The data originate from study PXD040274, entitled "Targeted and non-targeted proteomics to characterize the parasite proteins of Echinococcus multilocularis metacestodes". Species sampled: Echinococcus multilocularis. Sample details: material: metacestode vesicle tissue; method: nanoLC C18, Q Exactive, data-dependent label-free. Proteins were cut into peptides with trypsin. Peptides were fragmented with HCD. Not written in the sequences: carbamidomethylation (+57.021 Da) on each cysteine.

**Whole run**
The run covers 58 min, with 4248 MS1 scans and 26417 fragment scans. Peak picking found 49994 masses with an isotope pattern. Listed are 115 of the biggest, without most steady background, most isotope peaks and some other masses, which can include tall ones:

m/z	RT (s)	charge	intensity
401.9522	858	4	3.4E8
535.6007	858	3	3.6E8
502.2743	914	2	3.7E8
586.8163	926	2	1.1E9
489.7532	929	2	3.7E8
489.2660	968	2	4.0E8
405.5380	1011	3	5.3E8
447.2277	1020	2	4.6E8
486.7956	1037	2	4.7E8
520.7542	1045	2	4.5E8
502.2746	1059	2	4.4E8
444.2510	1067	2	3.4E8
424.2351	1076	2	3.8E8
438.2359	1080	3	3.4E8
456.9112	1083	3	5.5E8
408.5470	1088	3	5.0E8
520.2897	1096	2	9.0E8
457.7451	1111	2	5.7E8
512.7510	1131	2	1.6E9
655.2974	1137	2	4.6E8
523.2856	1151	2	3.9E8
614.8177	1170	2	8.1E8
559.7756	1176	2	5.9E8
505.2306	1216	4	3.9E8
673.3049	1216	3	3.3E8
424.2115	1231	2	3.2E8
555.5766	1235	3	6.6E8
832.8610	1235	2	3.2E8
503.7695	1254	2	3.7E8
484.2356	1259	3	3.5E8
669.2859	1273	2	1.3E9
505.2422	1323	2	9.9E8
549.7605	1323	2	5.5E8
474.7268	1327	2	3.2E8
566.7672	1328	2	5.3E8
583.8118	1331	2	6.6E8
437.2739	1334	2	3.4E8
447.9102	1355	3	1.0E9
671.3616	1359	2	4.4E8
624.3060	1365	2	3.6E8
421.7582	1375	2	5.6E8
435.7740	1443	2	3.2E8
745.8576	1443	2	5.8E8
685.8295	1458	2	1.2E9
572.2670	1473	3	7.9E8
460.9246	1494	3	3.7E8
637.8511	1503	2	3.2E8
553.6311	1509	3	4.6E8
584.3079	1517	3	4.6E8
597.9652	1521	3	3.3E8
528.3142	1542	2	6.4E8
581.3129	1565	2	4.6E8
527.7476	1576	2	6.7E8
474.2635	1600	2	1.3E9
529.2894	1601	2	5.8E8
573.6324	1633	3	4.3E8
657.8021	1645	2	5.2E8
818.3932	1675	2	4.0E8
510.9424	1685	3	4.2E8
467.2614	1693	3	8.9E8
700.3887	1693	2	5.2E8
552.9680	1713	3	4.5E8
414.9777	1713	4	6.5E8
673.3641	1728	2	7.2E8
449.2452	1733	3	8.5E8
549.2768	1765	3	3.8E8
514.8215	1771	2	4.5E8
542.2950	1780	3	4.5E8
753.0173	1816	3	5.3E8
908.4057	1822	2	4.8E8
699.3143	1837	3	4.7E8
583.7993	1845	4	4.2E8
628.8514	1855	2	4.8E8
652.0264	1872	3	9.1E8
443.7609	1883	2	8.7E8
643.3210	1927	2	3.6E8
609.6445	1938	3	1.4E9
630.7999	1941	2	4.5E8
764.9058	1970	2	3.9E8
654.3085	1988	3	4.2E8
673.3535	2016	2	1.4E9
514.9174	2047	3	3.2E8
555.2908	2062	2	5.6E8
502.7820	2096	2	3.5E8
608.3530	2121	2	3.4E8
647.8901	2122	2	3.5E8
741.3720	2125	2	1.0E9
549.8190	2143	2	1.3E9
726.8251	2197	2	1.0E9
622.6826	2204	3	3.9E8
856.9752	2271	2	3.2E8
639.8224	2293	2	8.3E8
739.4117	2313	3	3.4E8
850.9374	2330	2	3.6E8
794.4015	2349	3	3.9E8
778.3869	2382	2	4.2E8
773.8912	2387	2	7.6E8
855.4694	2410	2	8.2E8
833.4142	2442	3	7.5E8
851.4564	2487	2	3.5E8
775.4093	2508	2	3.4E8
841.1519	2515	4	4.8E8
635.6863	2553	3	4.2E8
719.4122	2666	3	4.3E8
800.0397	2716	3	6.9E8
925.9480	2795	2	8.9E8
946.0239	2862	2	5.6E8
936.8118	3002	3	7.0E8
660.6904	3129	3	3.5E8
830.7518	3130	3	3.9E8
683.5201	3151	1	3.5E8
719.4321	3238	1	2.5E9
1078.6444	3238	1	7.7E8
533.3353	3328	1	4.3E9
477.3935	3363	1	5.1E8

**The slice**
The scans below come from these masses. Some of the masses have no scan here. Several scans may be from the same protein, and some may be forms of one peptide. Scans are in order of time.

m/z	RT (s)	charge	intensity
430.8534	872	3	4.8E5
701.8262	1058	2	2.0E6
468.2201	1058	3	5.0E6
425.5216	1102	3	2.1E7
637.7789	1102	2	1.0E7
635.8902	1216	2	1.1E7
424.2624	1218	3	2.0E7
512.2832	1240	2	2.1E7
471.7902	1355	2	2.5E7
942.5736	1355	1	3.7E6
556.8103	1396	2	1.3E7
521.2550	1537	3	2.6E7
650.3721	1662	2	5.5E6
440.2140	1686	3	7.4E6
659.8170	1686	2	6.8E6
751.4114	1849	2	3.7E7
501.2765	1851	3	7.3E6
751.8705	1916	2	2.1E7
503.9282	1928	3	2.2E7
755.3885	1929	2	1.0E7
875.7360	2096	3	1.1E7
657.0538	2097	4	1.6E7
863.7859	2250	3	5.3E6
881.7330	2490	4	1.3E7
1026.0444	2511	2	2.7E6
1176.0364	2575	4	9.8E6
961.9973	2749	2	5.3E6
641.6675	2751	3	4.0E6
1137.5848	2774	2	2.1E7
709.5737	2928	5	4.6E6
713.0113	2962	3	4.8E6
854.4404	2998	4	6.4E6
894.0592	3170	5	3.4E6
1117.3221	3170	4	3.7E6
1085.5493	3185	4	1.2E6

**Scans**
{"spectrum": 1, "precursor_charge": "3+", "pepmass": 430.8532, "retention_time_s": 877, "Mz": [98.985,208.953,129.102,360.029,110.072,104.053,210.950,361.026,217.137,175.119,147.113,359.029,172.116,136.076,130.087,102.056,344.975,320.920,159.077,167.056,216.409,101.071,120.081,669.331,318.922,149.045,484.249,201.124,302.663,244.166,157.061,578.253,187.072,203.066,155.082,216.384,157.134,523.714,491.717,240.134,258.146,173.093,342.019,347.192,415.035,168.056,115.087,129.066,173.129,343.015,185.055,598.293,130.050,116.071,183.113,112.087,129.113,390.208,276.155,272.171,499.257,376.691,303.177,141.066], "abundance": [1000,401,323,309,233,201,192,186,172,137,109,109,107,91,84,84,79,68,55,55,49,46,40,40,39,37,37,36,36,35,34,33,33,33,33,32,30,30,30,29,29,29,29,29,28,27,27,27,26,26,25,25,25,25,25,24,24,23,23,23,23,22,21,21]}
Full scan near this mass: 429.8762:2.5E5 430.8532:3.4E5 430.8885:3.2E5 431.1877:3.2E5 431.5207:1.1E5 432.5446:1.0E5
Ion assignments:
102.056	immonium E
104.053	immonium M
110.072	immonium H
129.102	y(1)-H2O
130.087	y(1)-NH3
147.113	y(1)
217.137	a(2)
258.146	y(2)-H2O
276.155	y(2)
347.192	y(3)
484.249	y(4)
491.717	y(9)-CH4SO++
523.714	y(9)++
598.293	y(5)
669.331	y(6)
What it could be:
  MLDDM(+15.99)ANHAEK (prob. 90%)
  M(+15.99)LDDMANHAEK (prob. 10%)
The site of the modification is ambiguous.

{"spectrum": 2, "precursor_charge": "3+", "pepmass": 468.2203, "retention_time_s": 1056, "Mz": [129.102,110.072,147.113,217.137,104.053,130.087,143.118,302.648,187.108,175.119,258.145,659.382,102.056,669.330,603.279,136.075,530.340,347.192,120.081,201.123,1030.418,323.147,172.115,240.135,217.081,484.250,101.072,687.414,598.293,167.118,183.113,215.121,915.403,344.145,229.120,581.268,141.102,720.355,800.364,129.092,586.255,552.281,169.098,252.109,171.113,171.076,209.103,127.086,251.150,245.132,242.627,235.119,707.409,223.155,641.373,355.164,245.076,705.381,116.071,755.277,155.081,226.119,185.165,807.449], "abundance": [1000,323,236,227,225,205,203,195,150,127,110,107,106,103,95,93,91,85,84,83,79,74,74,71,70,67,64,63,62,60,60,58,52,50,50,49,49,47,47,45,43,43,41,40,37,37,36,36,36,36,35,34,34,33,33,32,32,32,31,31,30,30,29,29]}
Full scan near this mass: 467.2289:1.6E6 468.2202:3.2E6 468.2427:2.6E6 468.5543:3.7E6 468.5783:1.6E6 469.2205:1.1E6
Relative to scan 1, the neutral mass is about 112.10 Da heavier. Shared peaks include scan 1's y(1), y(3), y(4), y(5) and y(6).
Ion assignments:
102.056	immonium E
104.053	immonium M
110.072	immonium H
129.102	y(1)-H2O
130.087	y(1)-NH3
147.113	y(1)
242.627	y(4)++
258.145	y(2)-H2O
323.147	internal-ANH
344.145	y(9)+++
347.192	y(3)
484.250	y(4)
581.268	y(5)-NH3
586.255	b(5)-NH3
598.293	y(5)
603.279	b(5)
669.330	y(6)
800.364	y(7)
915.403	y(8)
1030.418	y(9)
What it could be:
  KMLDDMANHAEK (prob. 99%)

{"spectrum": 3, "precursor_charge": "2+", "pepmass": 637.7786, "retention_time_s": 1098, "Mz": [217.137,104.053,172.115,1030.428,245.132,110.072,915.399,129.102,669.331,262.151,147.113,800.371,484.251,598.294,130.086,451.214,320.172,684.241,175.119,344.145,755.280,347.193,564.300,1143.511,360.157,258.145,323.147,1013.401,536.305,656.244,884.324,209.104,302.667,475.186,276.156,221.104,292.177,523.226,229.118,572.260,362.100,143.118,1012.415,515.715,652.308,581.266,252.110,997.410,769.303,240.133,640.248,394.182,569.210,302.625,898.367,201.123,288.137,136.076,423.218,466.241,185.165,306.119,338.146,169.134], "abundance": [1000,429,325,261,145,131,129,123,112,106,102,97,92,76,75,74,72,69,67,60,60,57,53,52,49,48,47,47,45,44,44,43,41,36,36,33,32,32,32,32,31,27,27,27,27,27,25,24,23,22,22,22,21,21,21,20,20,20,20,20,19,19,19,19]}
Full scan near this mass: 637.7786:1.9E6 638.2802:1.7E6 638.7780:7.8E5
Relative to scan 1, the neutral mass is about 16.00 Da lighter. Recurring here: that scan's y(1), y(2), y(3), y(4), y(5) and y(6). Moved by the same mass, divided by the ion's charge: that scan's y(9)++ to 515.715.
Ion assignments:
104.053	immonium M
110.072	immonium H
129.102	y(1)-H2O
130.086	y(1)-NH3
147.113	y(1)
201.123	internal-LD-CO
209.104	internal-HA
217.137	a(2)
229.118	internal-LD
245.132	b(2)
252.110	internal-NH
258.145	y(2)-H2O
276.156	y(2)
323.147	internal-ANH
338.146	internal-HAE
344.145	internal-LDD
347.193	y(3)
360.157	b(3)
362.100	internal-DDM
394.182	internal-ANHA
466.241	y(4)-H2O
475.186	b(4)
484.251	y(4)
515.715	y(9)++
572.260	y(10)++
581.266	y(5)-NH3
598.294	y(5)
652.308	y(6)-NH3
669.331	y(6)
800.371	y(7)
898.367	y(8)-NH3
915.399	y(8)
1012.415	y(9)-H2O
1013.401	y(9)-NH3
1030.428	y(9)
1143.511	y(10)
What it could be:
  MLDDMANHAEK (prob. 99%)

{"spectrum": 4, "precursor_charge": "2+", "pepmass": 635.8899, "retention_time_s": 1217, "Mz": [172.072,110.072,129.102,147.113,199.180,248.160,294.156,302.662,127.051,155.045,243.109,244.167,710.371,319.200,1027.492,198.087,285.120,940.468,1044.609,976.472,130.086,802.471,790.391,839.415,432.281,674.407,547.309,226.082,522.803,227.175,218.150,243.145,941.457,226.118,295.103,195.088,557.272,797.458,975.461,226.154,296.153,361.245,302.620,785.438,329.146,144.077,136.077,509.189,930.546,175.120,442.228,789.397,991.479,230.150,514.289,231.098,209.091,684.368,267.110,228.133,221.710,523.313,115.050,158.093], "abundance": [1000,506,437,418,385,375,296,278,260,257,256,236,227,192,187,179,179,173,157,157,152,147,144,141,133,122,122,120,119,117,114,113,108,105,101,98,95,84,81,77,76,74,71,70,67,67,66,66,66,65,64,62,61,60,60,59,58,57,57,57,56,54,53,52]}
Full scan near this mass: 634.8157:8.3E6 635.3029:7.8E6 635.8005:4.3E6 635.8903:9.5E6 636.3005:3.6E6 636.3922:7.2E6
Ion assignments:
129.102	y(1)-H2O
130.086	y(1)-NH3
147.113	y(1)
199.180	a(2)
227.175	b(2)
230.150	y(2)-H2O
248.160	y(2)
329.146	internal-QEA
361.245	y(3)
442.228	internal-QEAL
514.289	y(9)-NH3++
522.803	y(9)++
674.407	y(6)
785.438	y(7)-NH3
797.458	b(7)
802.471	y(7)
930.546	y(8)
1044.609	y(9)
What it could be:
  LINKQEALITK (prob. 99%)
Probable co-eluting peptide: GNASTEYDLTAK (2+), giving b(2) 172.072, y(2) 218.150, b(3) 243.109, y(3) 319.200, y(4) 432.281, y(5) 547.309, y(6) 710.371, y(7) 839.415, y(8) 940.468, y(9) 1027.492

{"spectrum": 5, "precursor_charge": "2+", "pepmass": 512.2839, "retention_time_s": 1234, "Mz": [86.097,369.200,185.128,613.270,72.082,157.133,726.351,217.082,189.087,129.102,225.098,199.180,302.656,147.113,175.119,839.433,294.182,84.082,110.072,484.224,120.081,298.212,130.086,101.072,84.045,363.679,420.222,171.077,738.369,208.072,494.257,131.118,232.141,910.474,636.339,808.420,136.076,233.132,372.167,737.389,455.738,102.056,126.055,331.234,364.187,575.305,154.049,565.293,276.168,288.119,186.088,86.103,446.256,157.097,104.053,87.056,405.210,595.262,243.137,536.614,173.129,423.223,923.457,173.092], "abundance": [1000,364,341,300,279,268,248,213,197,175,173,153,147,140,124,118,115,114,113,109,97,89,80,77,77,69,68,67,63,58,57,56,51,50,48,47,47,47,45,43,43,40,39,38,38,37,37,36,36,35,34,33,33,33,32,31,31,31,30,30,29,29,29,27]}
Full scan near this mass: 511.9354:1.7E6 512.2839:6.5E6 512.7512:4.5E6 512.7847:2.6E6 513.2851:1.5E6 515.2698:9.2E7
Ion assignments:
84.045	immonium E-H2O
86.097	immonium L/I
102.056	immonium E
110.072	immonium H
157.133	a(2)
175.119	y(1)
185.128	b(2)
232.141	y(2)
298.212	b(3)
363.679	y(6)++
369.200	y(3)
420.222	y(7)++
455.738	y(8)++
484.224	y(4)
595.262	y(5)-H2O
613.270	y(5)
726.351	y(6)
839.433	y(7)
910.474	y(8)
What it could be:
  LALIEDHGR (prob. 99%)

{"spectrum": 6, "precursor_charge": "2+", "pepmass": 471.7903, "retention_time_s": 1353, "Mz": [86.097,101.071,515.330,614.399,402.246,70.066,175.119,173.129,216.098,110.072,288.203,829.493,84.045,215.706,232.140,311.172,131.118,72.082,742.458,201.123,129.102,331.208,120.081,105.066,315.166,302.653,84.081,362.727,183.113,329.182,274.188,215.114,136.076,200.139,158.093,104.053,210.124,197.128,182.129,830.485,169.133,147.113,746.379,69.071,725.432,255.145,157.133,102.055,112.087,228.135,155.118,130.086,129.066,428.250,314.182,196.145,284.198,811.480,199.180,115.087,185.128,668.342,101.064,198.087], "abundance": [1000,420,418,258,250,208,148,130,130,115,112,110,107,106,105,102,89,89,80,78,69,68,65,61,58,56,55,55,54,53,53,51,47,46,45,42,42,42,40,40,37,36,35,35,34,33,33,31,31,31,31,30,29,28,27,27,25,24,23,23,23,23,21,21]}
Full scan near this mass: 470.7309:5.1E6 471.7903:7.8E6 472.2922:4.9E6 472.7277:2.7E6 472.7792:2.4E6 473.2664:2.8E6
Ion assignments:
72.082	immonium V
84.045	immonium Q-NH3
86.097	immonium L/I
101.071	immonium Q
112.087	immonium R-NH3
157.133	internal-IA-CO
158.093	y(1)-NH3
173.129	a(2)
175.119	y(1)
183.113	b(2)-H2O
185.128	internal-IA
198.087	internal-SQ-H2O
200.139	internal-QV-CO
201.123	b(2)
215.114	y(2)-NH3
216.098	internal-SQ
228.135	internal-QV
232.140	y(2)
284.198	internal-VIA
311.172	b(3)-H2O
314.182	y(3)-NH3
315.166	internal-SQV
329.182	b(3)
331.208	y(3)
402.246	y(4)
428.250	b(4)
515.330	y(5)
614.399	y(6)
725.432	y(7)-NH3
742.458	y(7)
811.480	y(8)-H2O
829.493	y(8)
What it could be:
  ISQVIAVGR (prob. 99%)

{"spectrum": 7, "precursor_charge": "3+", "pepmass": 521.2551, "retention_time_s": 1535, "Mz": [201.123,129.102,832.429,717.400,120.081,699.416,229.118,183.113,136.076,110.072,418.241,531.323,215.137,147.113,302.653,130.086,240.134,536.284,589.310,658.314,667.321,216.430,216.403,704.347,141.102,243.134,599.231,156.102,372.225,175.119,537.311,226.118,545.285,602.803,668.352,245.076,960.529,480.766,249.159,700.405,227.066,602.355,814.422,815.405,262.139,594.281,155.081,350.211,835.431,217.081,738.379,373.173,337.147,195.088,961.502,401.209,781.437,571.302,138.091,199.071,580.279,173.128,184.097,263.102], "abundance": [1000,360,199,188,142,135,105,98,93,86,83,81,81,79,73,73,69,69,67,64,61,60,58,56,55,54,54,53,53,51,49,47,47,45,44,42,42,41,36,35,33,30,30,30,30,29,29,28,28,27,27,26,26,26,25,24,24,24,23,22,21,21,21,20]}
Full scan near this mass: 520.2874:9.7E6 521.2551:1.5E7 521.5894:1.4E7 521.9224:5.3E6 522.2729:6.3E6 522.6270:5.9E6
Ion assignments:
129.102	y(1)-H2O
130.086	y(1)-NH3
147.113	y(1)
201.123	a(2)
215.137	internal-LE-CO
217.081	internal-ED-CO
227.066	internal-ED-H2O
229.118	b(2)
243.134	internal-LE
245.076	internal-ED
262.139	y(2)
373.173	internal-DEK
401.209	y(3)-NH3
418.241	y(3)
480.766	y(7)++
531.323	y(4)
536.284	y(8)-H2O++
545.285	y(8)++
571.302	internal-DWIR
594.281	y(9)-NH3++
602.803	y(9)++
658.314	y(10)-H2O++
667.321	y(10)++
717.400	y(5)
814.422	y(6)-H2O
815.405	y(6)-NH3
832.429	y(6)
960.529	y(7)
What it could be:
  DLEDEKDWIRDK (prob. 99%)

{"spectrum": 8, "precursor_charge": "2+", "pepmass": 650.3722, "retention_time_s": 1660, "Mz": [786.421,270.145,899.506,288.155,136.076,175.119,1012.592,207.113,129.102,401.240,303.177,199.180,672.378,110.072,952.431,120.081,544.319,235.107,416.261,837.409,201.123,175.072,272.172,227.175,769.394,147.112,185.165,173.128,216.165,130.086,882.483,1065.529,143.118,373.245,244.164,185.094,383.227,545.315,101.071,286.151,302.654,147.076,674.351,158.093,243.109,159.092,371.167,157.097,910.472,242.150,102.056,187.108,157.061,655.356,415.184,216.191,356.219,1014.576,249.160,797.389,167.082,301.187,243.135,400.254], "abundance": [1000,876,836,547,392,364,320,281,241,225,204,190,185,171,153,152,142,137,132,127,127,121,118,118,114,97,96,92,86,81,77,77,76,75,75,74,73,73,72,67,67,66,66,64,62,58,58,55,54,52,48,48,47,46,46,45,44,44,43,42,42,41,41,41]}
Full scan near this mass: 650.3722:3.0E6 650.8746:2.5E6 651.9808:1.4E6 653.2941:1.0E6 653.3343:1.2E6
Ion assignments:
101.071	immonium Q
147.076	a(2)
157.061	b(2)-H2O
158.093	y(1)-NH3
173.128	internal-SL-CO
175.072	b(2)
175.119	y(1)
199.180	internal-LL-CO
201.123	internal-SL
227.175	internal-LL
242.150	internal-QL
243.109	internal-NQ
270.145	b(3)-H2O
286.151	y(2)-NH3
288.155	b(3)
303.177	y(2)
371.167	internal-NQQ
373.245	a(4)
383.227	b(4)-H2O
401.240	b(4)
416.261	y(3)
544.319	y(4)
655.356	y(5)-NH3
672.378	y(5)
769.394	y(6)-NH3
786.421	y(6)
882.483	y(7)-NH3
899.506	y(7)
1012.592	y(8)
What it could be:
  SSLLINQQLQR (prob. 99%)

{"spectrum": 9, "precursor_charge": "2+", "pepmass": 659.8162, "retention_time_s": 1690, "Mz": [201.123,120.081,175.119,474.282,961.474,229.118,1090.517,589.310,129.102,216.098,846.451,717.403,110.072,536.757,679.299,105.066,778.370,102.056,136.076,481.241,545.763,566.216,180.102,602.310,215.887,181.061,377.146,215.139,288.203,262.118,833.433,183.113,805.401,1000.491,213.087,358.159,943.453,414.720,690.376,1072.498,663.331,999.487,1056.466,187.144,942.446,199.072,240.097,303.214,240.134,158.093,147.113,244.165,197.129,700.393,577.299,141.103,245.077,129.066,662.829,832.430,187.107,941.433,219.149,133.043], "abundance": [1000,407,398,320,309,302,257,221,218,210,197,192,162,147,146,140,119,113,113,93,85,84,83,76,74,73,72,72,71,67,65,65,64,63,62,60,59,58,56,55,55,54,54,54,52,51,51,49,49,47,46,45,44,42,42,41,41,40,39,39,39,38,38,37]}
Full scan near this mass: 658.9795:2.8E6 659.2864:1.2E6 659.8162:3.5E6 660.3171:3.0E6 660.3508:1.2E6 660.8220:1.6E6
Against scan 7, the neutral mass is about 243.13 Da lighter. The peaks in common include scan 7's b(2). Moved by the same mass: that scan's y(3) to 175.119 (y(1) here), y(4) to 288.203 (y(2) here), y(5) to 474.282 (y(3) here), y(6) to 589.310 (y(4) here), y(7) to 717.403 (y(5) here).
Ion assignments:
102.056	immonium E
158.093	y(1)-NH3
175.119	y(1)
201.123	a(2)
229.118	b(2)
245.077	internal-ED
288.203	y(2)
358.159	b(3)
414.720	y(6)-H2O++
474.282	y(3)
481.241	y(7)++
536.757	y(8)-H2O++
545.763	y(8)++
589.310	y(4)
602.310	y(9)++
717.403	y(5)
846.451	y(6)
961.474	y(7)
1072.498	y(8)-H2O
1090.517	y(8)
What it could be:
  DLEDEKDWIR (prob. 99%)

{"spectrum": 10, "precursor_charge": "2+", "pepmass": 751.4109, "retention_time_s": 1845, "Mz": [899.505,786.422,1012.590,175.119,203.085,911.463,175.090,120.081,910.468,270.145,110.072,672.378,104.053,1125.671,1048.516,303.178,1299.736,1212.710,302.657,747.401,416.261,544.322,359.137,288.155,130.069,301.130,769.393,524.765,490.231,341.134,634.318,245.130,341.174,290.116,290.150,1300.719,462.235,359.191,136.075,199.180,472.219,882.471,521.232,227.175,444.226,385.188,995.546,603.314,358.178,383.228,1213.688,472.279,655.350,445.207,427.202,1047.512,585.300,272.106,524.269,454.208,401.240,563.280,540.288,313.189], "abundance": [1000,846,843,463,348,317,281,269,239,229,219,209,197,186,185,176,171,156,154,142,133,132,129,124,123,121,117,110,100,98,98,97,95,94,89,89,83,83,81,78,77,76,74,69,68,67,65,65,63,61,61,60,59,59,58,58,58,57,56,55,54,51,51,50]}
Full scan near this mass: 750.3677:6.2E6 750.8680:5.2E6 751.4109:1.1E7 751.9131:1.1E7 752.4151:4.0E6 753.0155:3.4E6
Relative to scan 8, this peptide measures about 202.08 Da heavier. The peaks in common include scan 8's y(1), y(2), y(3), y(4), y(5), y(6), y(7) and y(8). Moved by the same mass: scan 8's b(3) to 490.231 (b(5) here), b(4) to 603.314 (b(6) here).
Ion assignments:
104.053	immonium M
175.090	a(2)
175.119	y(1)
199.180	internal-LL-CO
203.085	b(2)
227.175	internal-LL
270.145	internal-SSL-H2O
272.106	b(3)-H2O
288.155	internal-SSL
290.116	b(3)
303.178	y(2)
359.137	b(4)-H2O
359.191	internal-ASSL
401.240	internal-SSLL
416.261	y(3)
462.235	a(5)
472.219	b(5)-H2O
490.231	b(5)
544.322	y(4)
585.300	b(6)-H2O
603.314	b(6)
655.350	y(5)-NH3
672.378	y(5)
769.393	y(6)-NH3
786.422	y(6)
882.471	y(7)-NH3
899.505	y(7)
1012.590	y(8)
1125.671	y(9)
1212.710	y(10)
1299.736	y(11)
What it could be:
  MASSLLINQQLQR (prob. 99%)
Probable co-eluting peptide: AAFYHYILSSGDR (2+), giving b(3) 290.150, y(5) 521.232, y(6) 634.318, y(7) 747.401, y(8) 910.468

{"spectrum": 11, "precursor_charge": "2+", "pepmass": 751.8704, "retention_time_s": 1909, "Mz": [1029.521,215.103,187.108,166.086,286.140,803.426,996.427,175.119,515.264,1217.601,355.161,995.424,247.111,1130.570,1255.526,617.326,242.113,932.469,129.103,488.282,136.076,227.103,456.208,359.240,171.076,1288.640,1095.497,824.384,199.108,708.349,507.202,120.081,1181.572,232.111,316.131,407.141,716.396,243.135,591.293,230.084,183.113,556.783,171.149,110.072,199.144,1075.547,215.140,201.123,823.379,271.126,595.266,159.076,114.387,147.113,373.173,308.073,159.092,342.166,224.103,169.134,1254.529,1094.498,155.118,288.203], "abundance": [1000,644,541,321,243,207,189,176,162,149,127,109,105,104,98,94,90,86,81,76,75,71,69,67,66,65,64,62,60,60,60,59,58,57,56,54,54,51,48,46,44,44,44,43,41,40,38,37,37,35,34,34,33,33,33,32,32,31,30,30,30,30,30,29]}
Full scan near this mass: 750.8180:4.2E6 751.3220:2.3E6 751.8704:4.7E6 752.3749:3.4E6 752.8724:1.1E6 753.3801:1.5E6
Ion assignments:
159.076	internal-AS
175.119	y(1)
187.108	a(2)
199.108	internal-TP
215.103	b(2)
227.103	internal-PE
286.140	b(3)
288.203	y(2)
355.161	b(4)-H2O
359.240	y(3)
373.173	b(4)
456.208	b(5)-H2O
488.282	y(4)
515.264	y(9)++
556.783	y(10)-H2O++
617.326	y(5)
716.396	y(6)
803.426	y(7)
932.469	y(8)
1029.521	y(9)
1130.570	y(10)
1217.601	y(11)
1288.640	y(12)
What it could be:
  DVASTPESVEEALR (prob. 99%)

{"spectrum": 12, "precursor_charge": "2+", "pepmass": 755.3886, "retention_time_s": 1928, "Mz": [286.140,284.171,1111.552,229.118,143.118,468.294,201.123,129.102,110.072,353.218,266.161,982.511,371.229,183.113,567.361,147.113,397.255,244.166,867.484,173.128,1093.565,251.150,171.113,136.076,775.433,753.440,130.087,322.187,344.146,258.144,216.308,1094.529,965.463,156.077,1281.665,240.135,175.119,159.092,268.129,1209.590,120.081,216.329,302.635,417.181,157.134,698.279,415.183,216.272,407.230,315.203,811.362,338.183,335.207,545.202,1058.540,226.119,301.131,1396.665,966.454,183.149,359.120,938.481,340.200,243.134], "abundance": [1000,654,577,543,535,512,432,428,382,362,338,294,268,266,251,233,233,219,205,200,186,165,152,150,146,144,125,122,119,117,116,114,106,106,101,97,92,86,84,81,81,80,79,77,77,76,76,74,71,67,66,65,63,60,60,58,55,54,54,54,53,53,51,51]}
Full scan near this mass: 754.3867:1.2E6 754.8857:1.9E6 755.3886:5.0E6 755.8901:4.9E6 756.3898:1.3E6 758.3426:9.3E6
Ion assignments:
110.072	immonium H
129.102	y(1)-H2O
130.087	y(1)-NH3
143.118	internal-GI-CO
147.113	y(1)
159.092	immonium W
171.113	internal-GI
201.123	a(2)
229.118	b(2)
243.134	internal-IE
251.150	internal-LH
258.144	a(3)
266.161	y(2)-H2O
268.129	b(3)-H2O
284.171	y(2)
286.140	b(3)
301.131	internal-NW
322.187	internal-ALH
359.120	internal-EDN
397.255	y(3)
415.183	internal-DGIE
468.294	y(4)
545.202	internal-EDNW
567.361	y(5)
753.440	y(6)
867.484	y(7)
982.511	y(8)
1094.529	y(9)-NH3
1111.552	y(9)
1281.665	y(11)
What it could be:
  LDGIEDNWVALHK (prob. 99%)

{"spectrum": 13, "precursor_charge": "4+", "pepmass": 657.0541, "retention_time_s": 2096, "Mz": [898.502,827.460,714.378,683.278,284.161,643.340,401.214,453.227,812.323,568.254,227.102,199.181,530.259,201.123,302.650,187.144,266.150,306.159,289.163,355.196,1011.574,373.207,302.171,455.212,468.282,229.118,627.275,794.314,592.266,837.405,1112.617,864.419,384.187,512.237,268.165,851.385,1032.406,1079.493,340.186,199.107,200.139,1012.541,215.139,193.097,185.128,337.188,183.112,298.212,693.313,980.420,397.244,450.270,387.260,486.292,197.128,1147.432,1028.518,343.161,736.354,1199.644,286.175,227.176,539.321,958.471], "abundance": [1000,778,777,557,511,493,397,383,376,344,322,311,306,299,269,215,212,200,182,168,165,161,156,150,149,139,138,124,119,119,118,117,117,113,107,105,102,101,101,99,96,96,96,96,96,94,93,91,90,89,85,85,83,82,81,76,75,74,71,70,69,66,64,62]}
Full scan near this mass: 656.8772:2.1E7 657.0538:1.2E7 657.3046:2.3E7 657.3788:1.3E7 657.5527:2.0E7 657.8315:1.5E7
Ion assignments:
199.181	a(2)
227.176	b(2)
306.159	y(2)
337.188	internal-KPE-H2O
340.186	internal-PEI
355.196	internal-KPE
453.227	y(3)
455.212	internal-PEID
468.282	internal-KPEI
512.237	internal-PEIDG
568.254	y(4)
683.278	y(5)
736.354	b(6)
794.314	y(6)-H2O
812.323	y(6)
864.419	b(7)
1032.406	y(8)
1147.432	y(9)
What it could be:
  LLQDHEQFKPEIDGYEDDFMR (prob. 99%)
Probable co-eluting peptide: LSTIALALEPER (2+), giving b(2) 201.123, b(3) 302.171, y(3) 401.214, b(5) 486.292, y(4) 530.259, y(5) 643.340, y(6) 714.378, y(7) 827.460, y(8) 898.502

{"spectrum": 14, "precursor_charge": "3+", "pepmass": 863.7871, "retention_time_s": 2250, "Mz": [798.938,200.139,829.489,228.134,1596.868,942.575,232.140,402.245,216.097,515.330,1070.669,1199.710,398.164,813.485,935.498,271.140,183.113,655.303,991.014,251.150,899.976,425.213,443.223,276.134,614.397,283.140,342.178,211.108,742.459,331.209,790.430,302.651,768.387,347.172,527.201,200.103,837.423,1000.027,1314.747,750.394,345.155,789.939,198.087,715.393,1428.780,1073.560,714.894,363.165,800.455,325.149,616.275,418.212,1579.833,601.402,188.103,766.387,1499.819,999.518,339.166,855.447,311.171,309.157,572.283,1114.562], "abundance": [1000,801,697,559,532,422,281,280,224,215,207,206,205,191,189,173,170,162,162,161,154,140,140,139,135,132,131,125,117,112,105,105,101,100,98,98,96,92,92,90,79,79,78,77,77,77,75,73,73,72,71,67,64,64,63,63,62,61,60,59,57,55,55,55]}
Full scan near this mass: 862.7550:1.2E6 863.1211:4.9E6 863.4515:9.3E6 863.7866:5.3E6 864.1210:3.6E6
Ion assignments:
188.103	internal-NT-CO
198.087	internal-NT-H2O
200.103	internal-QA
200.139	a(2)
211.108	b(2)-NH3
216.097	internal-NT
228.134	b(2)
232.140	y(2)
271.140	internal-QAA
276.134	internal-FQ
283.140	internal-PAN
325.149	b(3)-NH3
331.209	y(3)
342.178	b(3)
345.155	internal-NTF-H2O
347.172	internal-FQA
363.165	internal-NTF
398.164	internal-PAND
402.245	y(4)
418.212	internal-FQAA
425.213	b(4)-H2O
443.223	b(4)
515.330	y(5)
572.283	b(5)-H2O
614.397	y(6)
655.303	internal-PANDEK
714.894	y(13)++
715.393	y(13)++ isotope
742.459	y(7)
789.939	y(15)-H2O++
790.430	y(15)-NH3++
798.938	y(15)++
829.489	y(8)
855.447	y(16)-H2O++
899.976	y(17)++
935.498	y(18)++
942.575	y(9)
991.014	y(19)-NH3++
999.518	y(19)++
1000.027	y(19)++ isotope
1070.669	y(10)
1199.710	y(11)
1314.747	y(12)
1428.780	y(13)
1499.819	y(14)
1579.833	y(15)-NH3
1596.868	y(15)
What it could be:
  NLNTFQAAMPANDEKISQVIAVGR as its M+2 isotope (prob. 98%)

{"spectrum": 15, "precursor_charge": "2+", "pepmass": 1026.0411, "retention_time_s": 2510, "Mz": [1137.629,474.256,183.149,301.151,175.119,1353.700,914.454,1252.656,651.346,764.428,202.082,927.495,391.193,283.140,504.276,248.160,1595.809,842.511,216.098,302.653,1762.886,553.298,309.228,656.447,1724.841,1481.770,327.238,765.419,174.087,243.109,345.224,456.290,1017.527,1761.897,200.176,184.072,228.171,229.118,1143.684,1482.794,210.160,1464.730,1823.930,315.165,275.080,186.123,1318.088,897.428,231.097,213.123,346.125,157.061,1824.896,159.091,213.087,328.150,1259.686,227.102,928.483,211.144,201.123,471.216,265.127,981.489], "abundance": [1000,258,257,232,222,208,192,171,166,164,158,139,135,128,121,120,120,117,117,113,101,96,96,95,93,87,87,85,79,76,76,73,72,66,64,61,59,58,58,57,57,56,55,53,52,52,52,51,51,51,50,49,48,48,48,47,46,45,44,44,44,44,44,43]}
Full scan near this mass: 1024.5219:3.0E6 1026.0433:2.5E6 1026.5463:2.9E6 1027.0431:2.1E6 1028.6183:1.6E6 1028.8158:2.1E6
Ion assignments:
175.119	y(1)
200.176	a(2)
201.123	internal-LS
210.160	b(2)-H2O
211.144	b(2)-NH3
213.087	internal-DP
228.171	b(2)
229.118	internal-VE
243.109	internal-NQ
309.228	b(3)-H2O
327.238	b(3)
391.193	y(3)
471.216	internal-VENQ
504.276	y(4)
553.298	b(5)-NH3
651.346	y(5)
764.428	y(6)
897.428	b(8)-NH3
914.454	b(8)
927.495	y(7)
1017.527	parent-NH3++
1137.629	y(9)
1252.656	y(10)
1353.700	y(11)
1464.730	y(12)-NH3
1481.770	y(12)
1595.809	y(13)
1724.841	y(14)
1823.930	y(15)
What it could be:
  KVVENQTDPLYLFLSER (prob. 99%)

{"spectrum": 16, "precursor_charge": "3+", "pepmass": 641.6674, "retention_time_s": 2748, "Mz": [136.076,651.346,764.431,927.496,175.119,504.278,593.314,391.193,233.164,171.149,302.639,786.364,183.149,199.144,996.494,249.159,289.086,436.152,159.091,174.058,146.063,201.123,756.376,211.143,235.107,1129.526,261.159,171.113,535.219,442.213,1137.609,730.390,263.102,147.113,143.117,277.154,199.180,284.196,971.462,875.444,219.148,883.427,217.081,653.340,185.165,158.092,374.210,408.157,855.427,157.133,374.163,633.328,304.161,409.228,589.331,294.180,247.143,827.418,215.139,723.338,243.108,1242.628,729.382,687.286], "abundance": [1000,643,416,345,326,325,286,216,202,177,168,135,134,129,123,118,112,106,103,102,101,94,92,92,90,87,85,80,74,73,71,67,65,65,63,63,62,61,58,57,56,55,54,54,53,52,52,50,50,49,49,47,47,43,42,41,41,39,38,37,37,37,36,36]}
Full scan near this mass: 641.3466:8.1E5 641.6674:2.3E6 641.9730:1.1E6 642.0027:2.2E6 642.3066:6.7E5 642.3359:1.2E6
Relative to scan 15, the neutral mass is about 128.09 Da lighter. Shared peaks include that scan's y(1), y(3), y(4), y(5), y(6) and y(7). Moved by the same mass: scan 15's b(3) to 199.144 (b(2) here), b(8) to 786.364 (b(7) here).
Ion assignments:
136.076	immonium Y
158.092	y(1)-NH3
171.149	a(2)
175.119	y(1)
183.149	internal-PL-CO
199.144	b(2)
201.123	internal-LS
211.143	internal-PL
217.081	internal-TD
233.164	internal-LF-CO
243.108	internal-NQ
249.159	internal-LY-CO
261.159	internal-LF
277.154	internal-LY
304.161	y(2)
374.163	y(3)-NH3
374.210	internal-PLY
391.193	y(3)
504.278	y(4)
651.346	y(5)
764.431	y(6)
786.364	b(7)
927.496	y(7)
996.494	b(9)
What it could be:
  VVENQTDPLYLFLSER (prob. 99%)

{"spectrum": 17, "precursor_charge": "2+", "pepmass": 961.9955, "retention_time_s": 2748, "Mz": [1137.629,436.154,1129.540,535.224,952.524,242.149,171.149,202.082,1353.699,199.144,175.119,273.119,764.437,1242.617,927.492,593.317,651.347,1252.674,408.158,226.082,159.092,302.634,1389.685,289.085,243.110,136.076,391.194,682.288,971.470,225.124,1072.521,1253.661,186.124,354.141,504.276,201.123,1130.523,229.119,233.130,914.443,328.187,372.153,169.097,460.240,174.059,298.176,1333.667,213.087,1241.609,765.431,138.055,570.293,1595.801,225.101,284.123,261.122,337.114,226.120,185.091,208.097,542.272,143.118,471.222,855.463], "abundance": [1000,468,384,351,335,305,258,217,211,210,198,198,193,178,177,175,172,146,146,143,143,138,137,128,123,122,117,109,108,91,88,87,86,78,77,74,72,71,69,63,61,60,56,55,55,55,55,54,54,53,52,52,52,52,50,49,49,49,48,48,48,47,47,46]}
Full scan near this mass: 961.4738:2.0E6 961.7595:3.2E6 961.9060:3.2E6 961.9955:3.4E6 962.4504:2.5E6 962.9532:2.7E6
The same neutral mass as scan 16, in a different charge state and at about the same time. Recurring here: that scan's b(2), y(1), y(3), y(4), y(5), y(6) and y(7).
Ion assignments:
136.076	immonium Y
171.149	a(2)
175.119	y(1)
199.144	b(2)
328.187	b(3)
354.141	internal-ENQ-H2O
372.153	internal-ENQ
391.194	y(3)
471.222	internal-VENQ
504.276	y(4)
570.293	b(5)
651.347	y(5)
764.437	y(6)
927.492	y(7)
1137.629	y(9)
1252.674	y(10)
1353.699	y(11)
1595.801	y(13)
What it could be:
  VVENQTDPLYLFLSER (prob. 99%)

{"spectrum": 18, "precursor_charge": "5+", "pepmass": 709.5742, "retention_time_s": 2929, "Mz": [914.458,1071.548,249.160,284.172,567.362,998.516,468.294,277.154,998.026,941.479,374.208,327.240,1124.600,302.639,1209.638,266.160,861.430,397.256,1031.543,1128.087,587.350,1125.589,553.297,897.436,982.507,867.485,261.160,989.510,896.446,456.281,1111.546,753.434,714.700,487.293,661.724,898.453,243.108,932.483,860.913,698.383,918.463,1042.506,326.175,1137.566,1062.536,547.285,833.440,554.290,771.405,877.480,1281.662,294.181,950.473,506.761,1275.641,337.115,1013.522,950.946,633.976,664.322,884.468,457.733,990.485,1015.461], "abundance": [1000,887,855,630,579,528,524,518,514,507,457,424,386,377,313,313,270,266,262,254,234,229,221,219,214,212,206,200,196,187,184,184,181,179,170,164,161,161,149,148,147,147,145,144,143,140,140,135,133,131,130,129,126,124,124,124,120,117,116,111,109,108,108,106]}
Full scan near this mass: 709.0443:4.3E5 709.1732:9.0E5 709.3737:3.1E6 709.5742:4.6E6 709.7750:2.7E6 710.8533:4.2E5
Ion assignments:
243.108	internal-NQ
261.160	internal-LF
266.160	y(2)-H2O
277.154	b(5)-NH3++
284.172	y(2)
327.240	b(3)
374.208	internal-PLY
397.256	y(3)
456.281	b(4)
457.733	b(8)++
468.294	y(4)
487.293	internal-PLYL
553.297	b(5)-NH3
554.290	b(10)-NH3++
567.362	y(5)
698.383	b(6)
714.700	y(18)+++
753.434	y(6)
833.440	y(14)++
867.485	y(7)
896.446	b(8)-H2O
897.436	b(8)-NH3
914.458	b(8)
932.483	y(16)-H2O++
941.479	y(16)++
982.507	y(8)
989.510	y(17)-NH3++
998.026	y(17)++
1062.536	y(18)-H2O++
1071.548	y(18)++
1111.546	y(9)
1124.600	b(10)
1128.087	y(19)++
1209.638	y(20)++
1281.662	y(11)
What it could be:
  KVVENQTDPLYLFLSERLDGIEDNWVALHK as its M+2 isotope (prob. 99%)

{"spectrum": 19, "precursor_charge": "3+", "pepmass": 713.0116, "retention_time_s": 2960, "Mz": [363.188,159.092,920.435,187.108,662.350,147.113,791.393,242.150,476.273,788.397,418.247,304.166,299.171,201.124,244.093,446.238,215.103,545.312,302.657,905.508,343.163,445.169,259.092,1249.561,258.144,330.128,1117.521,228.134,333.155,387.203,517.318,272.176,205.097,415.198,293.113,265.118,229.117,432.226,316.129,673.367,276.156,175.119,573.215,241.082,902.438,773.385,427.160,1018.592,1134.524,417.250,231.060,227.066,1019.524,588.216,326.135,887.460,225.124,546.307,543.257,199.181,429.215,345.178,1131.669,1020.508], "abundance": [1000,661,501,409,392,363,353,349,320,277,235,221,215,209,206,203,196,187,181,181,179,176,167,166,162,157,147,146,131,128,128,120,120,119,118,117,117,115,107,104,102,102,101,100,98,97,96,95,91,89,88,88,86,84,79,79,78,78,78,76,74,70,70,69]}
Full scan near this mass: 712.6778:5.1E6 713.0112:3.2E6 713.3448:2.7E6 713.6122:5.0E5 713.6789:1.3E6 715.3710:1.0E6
Ion assignments:
147.113	y(1)
159.092	immonium W
187.108	internal-DV-CO
201.124	internal-IS
205.097	internal-GF
215.103	internal-DV
225.124	b(2)-NH3
228.134	internal-VQ
229.117	internal-VE
231.060	internal-DD
241.082	internal-EE-H2O
242.150	b(2)
244.093	internal-QD
258.144	y(2)-H2O
259.092	internal-EE
276.156	y(2)
299.171	b(3)
304.166	internal-GFV
316.129	internal-EW
330.128	internal-DVD
333.155	internal-QGF
343.163	internal-VQD
345.178	y(3)-H2O
363.188	y(3)
387.203	internal-WIS
418.247	a(4)
427.160	internal-EEW-H2O
429.215	b(4)-NH3
432.226	internal-QGFV
445.169	internal-EEW
446.238	b(4)
476.273	y(4)
545.312	b(5)
662.350	y(5)
673.367	b(6)
773.385	y(6)-H2O
788.397	b(7)
791.393	y(6)
887.460	b(8)
920.435	y(7)
1117.521	b(10)
1134.524	y(9)
1249.561	y(10)
What it could be:
  LQGFVQDVDDVEEWISEK as its M+1 isotope (prob. 99%)

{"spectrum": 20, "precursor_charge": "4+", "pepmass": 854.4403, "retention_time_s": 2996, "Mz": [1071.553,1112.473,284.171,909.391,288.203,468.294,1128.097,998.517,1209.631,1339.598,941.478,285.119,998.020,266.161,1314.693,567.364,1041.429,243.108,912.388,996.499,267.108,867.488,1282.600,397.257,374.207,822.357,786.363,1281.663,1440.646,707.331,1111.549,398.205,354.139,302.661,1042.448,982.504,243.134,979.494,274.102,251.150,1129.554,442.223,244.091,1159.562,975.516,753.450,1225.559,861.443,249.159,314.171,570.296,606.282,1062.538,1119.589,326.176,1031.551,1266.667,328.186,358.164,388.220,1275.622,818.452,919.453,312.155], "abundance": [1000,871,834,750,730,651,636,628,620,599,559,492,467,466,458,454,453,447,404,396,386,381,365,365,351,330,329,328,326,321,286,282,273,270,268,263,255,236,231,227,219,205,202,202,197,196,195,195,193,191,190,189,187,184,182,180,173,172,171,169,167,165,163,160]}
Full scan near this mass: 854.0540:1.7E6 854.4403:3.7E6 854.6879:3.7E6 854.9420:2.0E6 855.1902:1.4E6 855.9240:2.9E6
Ion assignments:
243.108	internal-NQ
243.134	internal-IE
244.091	internal-EN
251.150	internal-LH
266.161	y(2)-H2O
284.171	y(2)
328.186	b(3)
358.164	internal-IED
374.207	internal-PLY
397.257	y(3)
442.223	b(4)
468.294	y(4)
567.364	y(5)
570.296	b(5)
753.450	y(6)
786.363	b(7)
867.488	y(7)
941.478	y(16)++
982.504	y(8)
996.499	b(9)
998.020	y(17)++
998.517	y(17)++ isotope
1062.538	y(18)-H2O++
1071.553	y(18)++
1111.549	y(9)
1119.589	y(19)-NH3++
1128.097	y(19)++
1159.562	b(10)
1209.631	y(20)++
1281.663	y(11)
1314.693	y(22)++
What it could be:
  VVENQTDPLYLFLSERLDGIEDNWVALHK as its M+1 isotope (prob. 99%)

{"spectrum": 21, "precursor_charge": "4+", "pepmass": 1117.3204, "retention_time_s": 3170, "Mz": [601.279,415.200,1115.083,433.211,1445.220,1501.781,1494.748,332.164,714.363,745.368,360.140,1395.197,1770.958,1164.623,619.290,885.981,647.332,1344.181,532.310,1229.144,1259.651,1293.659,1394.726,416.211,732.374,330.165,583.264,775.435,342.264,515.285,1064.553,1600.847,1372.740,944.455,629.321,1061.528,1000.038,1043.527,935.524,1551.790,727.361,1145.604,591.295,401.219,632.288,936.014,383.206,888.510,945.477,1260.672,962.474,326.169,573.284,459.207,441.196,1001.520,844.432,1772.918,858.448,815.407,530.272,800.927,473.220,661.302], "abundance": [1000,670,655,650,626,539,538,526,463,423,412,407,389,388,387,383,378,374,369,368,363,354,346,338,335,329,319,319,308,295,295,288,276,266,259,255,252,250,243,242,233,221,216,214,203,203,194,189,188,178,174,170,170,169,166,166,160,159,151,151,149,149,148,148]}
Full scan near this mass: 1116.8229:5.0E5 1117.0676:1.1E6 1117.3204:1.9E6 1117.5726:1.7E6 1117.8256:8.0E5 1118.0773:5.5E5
Ion assignments:
330.165	internal-TEV
332.164	b(3)
360.140	internal-TEE
383.206	internal-LTW-H2O
401.219	internal-LTW
415.200	b(4)-H2O
416.211	internal-SSQI
433.211	b(4)
459.207	internal-TEEV
515.285	y(4)-NH3
532.310	y(4)
591.295	a(5)
601.279	b(5)-H2O
619.290	b(5)
629.321	y(5)-H2O
647.332	y(5)
714.363	b(6)-H2O
732.374	b(6)
775.435	y(6)
800.927	y(13)++
815.407	b(7)-H2O
885.981	y(15)++
888.510	y(7)
935.524	y(16)++
944.455	b(8)-H2O
962.474	b(8)
1000.038	y(17)++
1043.527	b(9)-H2O
1061.528	b(9)
1064.553	y(18)++
1115.083	y(19)++
1145.604	y(9)
1164.623	y(20)++
1229.144	y(21)++
1259.651	y(10)
1293.659	y(22)++
1344.181	y(23)++
1372.740	y(11)
1394.726	y(24)++
1445.220	y(25)++
1494.748	y(26)++
1501.781	y(12)
1600.847	y(13)
1770.958	y(15)
What it could be:
  SMLTWITEVSSQIVTTTEEVTEEVGLVELNEQIKDQEKK as its M+2 isotope (prob. 95%)

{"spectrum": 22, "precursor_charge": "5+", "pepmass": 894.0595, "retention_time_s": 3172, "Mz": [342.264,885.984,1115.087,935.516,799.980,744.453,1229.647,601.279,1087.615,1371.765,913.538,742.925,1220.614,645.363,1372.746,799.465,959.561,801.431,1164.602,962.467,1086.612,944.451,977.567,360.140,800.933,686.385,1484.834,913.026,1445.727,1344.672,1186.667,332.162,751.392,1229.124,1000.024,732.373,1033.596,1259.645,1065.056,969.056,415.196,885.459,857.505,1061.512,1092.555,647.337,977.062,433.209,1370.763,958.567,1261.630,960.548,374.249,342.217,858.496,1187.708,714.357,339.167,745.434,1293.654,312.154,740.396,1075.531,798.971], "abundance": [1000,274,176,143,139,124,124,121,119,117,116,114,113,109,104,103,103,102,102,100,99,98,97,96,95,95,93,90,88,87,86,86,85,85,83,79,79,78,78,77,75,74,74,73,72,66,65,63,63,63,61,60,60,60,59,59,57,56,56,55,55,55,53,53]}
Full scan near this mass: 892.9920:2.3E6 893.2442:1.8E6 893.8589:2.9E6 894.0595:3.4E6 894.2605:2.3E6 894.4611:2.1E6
Ion assignments:
332.162	b(3)
360.140	internal-TEE
415.196	b(4)-H2O
433.209	b(4)
601.279	b(5)-H2O
647.337	y(5)
714.357	b(6)-H2O
732.373	b(6)
751.392	y(12)++
800.933	y(13)++
801.431	y(13)++ isotope
885.984	y(15)++
935.516	y(16)++
944.451	b(8)-H2O
962.467	b(8)
1000.024	y(17)++
1061.512	b(9)
1115.087	y(19)++
1164.602	y(20)++
1220.614	y(21)-NH3++
1229.124	y(21)++
1259.645	y(10)
1293.654	y(22)++
1344.672	y(35)+++
1372.746	y(11)
What it could be:
  SMLTWITEVSSQIVTTTEEVTEEVGLVELNEQIKDQEKK as its M+2 isotope (prob. 90%)

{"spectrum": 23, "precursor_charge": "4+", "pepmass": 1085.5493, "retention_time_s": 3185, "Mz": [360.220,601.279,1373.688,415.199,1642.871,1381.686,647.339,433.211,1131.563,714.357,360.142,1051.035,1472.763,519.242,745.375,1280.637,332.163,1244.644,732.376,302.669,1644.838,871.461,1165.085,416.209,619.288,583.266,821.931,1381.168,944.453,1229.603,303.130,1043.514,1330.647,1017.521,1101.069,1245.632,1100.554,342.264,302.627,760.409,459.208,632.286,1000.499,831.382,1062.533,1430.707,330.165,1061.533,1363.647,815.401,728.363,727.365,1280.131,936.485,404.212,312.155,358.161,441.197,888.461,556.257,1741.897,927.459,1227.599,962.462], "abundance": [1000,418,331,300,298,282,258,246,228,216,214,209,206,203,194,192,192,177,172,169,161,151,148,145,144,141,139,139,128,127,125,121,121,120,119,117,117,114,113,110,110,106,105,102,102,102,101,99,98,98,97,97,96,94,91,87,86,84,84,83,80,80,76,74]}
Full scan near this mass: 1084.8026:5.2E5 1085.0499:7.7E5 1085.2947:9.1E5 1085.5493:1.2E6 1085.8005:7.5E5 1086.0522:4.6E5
Ion assignments:
303.130	internal-SSQ
312.155	internal-TEV-H2O
330.165	internal-TEV
332.163	b(3)
358.161	internal-EEV
404.212	y(3)
415.199	b(4)-H2O
433.211	b(4)
459.208	internal-TEEV
519.242	y(4)
601.279	b(5)-H2O
619.288	b(5)
647.339	y(5)
714.357	b(6)-H2O
728.363	y(12)-NH3++
732.376	b(6)
760.409	y(6)
815.401	b(7)-H2O
821.931	y(14)++
871.461	y(15)++
944.453	b(8)-H2O
962.462	b(8)
1000.499	y(17)++
1017.521	y(8)
1043.514	b(9)-H2O
1051.035	y(18)++
1061.533	b(9)
1062.533	b(9) isotope
1100.554	y(19)++
1131.563	y(9)
1165.085	y(20)++
1227.599	y(10)-NH3
1229.603	y(21)++
1244.644	y(10)
1280.131	y(22)++
1280.637	y(22)++ isotope
1330.647	y(23)++
1363.647	b(12)
1373.688	y(11)
1381.168	y(24)++
1430.707	y(25)++
1472.763	y(12)
1642.871	y(14)
What it could be:
  SMLTWITEVSSQIVTTTEEVTEEVGLVELNEQIKDQEK as its M+3 isotope (prob. 99%)

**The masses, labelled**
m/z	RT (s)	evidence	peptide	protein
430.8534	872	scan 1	MLDDM(+15.99)ANHAEK (site uncertain)	Spectrin beta chain (A0A068YF82)
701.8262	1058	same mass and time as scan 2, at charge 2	KMLDDMANHAEK	Spectrin beta chain (A0A068YF82)
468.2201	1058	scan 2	KMLDDMANHAEK	Spectrin beta chain (A0A068YF82)
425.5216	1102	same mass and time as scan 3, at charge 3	MLDDMANHAEK	Spectrin beta chain (A0A068YF82)
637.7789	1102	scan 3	MLDDMANHAEK	Spectrin beta chain (A0A068YF82)
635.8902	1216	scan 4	LINKQEALITK	Spectrin beta chain (A0A068YF82)
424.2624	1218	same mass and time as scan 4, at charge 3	LINKQEALITK	Spectrin beta chain (A0A068YF82)
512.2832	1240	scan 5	LALIEDHGR	Spectrin beta chain (A0A068YF82)
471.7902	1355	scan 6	ISQVIAVGR	Spectrin beta chain (A0A068YF82)
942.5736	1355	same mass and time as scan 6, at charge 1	ISQVIAVGR	Spectrin beta chain (A0A068YF82)
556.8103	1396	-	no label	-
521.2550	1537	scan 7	DLEDEKDWIRDK	Spectrin beta chain (A0A068YF82)
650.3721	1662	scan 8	SSLLINQQLQR	Spectrin beta chain (A0A068YF82)
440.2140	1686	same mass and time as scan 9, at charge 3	DLEDEKDWIR	Spectrin beta chain (A0A068YF82)
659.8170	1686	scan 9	DLEDEKDWIR	Spectrin beta chain (A0A068YF82)
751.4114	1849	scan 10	MASSLLINQQLQR	Spectrin beta chain (A0A068YF82)
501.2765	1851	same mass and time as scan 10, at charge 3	MASSLLINQQLQR	Spectrin beta chain (A0A068YF82)
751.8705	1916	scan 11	DVASTPESVEEALR	Spectrin beta chain (A0A068YF82)
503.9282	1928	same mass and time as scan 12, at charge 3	LDGIEDNWVALHK	Spectrin beta chain (A0A068YF82)
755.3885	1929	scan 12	LDGIEDNWVALHK	Spectrin beta chain (A0A068YF82)
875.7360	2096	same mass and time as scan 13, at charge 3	LLQDHEQFKPEIDGYEDDFMR	Spectrin beta chain (A0A068YF82)
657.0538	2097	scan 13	LLQDHEQFKPEIDGYEDDFMR	Spectrin beta chain (A0A068YF82)
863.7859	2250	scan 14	NLNTFQAAMPANDEKISQVIAVGR as its M+2 isotope	Spectrin beta chain (A0A068YF82)
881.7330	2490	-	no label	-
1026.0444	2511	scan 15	KVVENQTDPLYLFLSER	Spectrin beta chain (A0A068YF82)
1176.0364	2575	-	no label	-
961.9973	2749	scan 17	VVENQTDPLYLFLSER	Spectrin beta chain (A0A068YF82)
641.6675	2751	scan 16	VVENQTDPLYLFLSER	Spectrin beta chain (A0A068YF82)
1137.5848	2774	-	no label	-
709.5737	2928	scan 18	KVVENQTDPLYLFLSERLDGIEDNWVALHK as its M+2 isotope	Spectrin beta chain (A0A068YF82)
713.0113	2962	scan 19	LQGFVQDVDDVEEWISEK as its M+1 isotope	Spectrin beta chain (A0A068YF82)
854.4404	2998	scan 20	VVENQTDPLYLFLSERLDGIEDNWVALHK as its M+1 isotope	Spectrin beta chain (A0A068YF82)
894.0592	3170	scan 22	SMLTWITEVSSQIVTTTEEVTEEVGLVELNEQIKDQEKK as its M+2 isotope	Spectrin beta chain (A0A068YF82)
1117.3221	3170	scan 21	SMLTWITEVSSQIVTTTEEVTEEVGLVELNEQIKDQEKK as its M+2 isotope	Spectrin beta chain (A0A068YF82)
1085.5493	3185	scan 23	SMLTWITEVSSQIVTTTEEVTEEVGLVELNEQIKDQEK as its M+3 isotope	Spectrin beta chain (A0A068YF82)

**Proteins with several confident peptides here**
- Scans 1, 2, 3, 4, 5, 6, 7, 8, 9, 10, 11, 12, 13, 14, 15, 16, 17, 18, 19, 20, 21, 22 and 23: 20 peptides of Spectrin beta chain (EmuJ_000849000, A0A068YF82). These scans cover residues 1092-1112, 1119-1148, 1176-1224, 1268-1285, 1383-1421, 1430-1441 and 1490-1523 of its 2332 residues.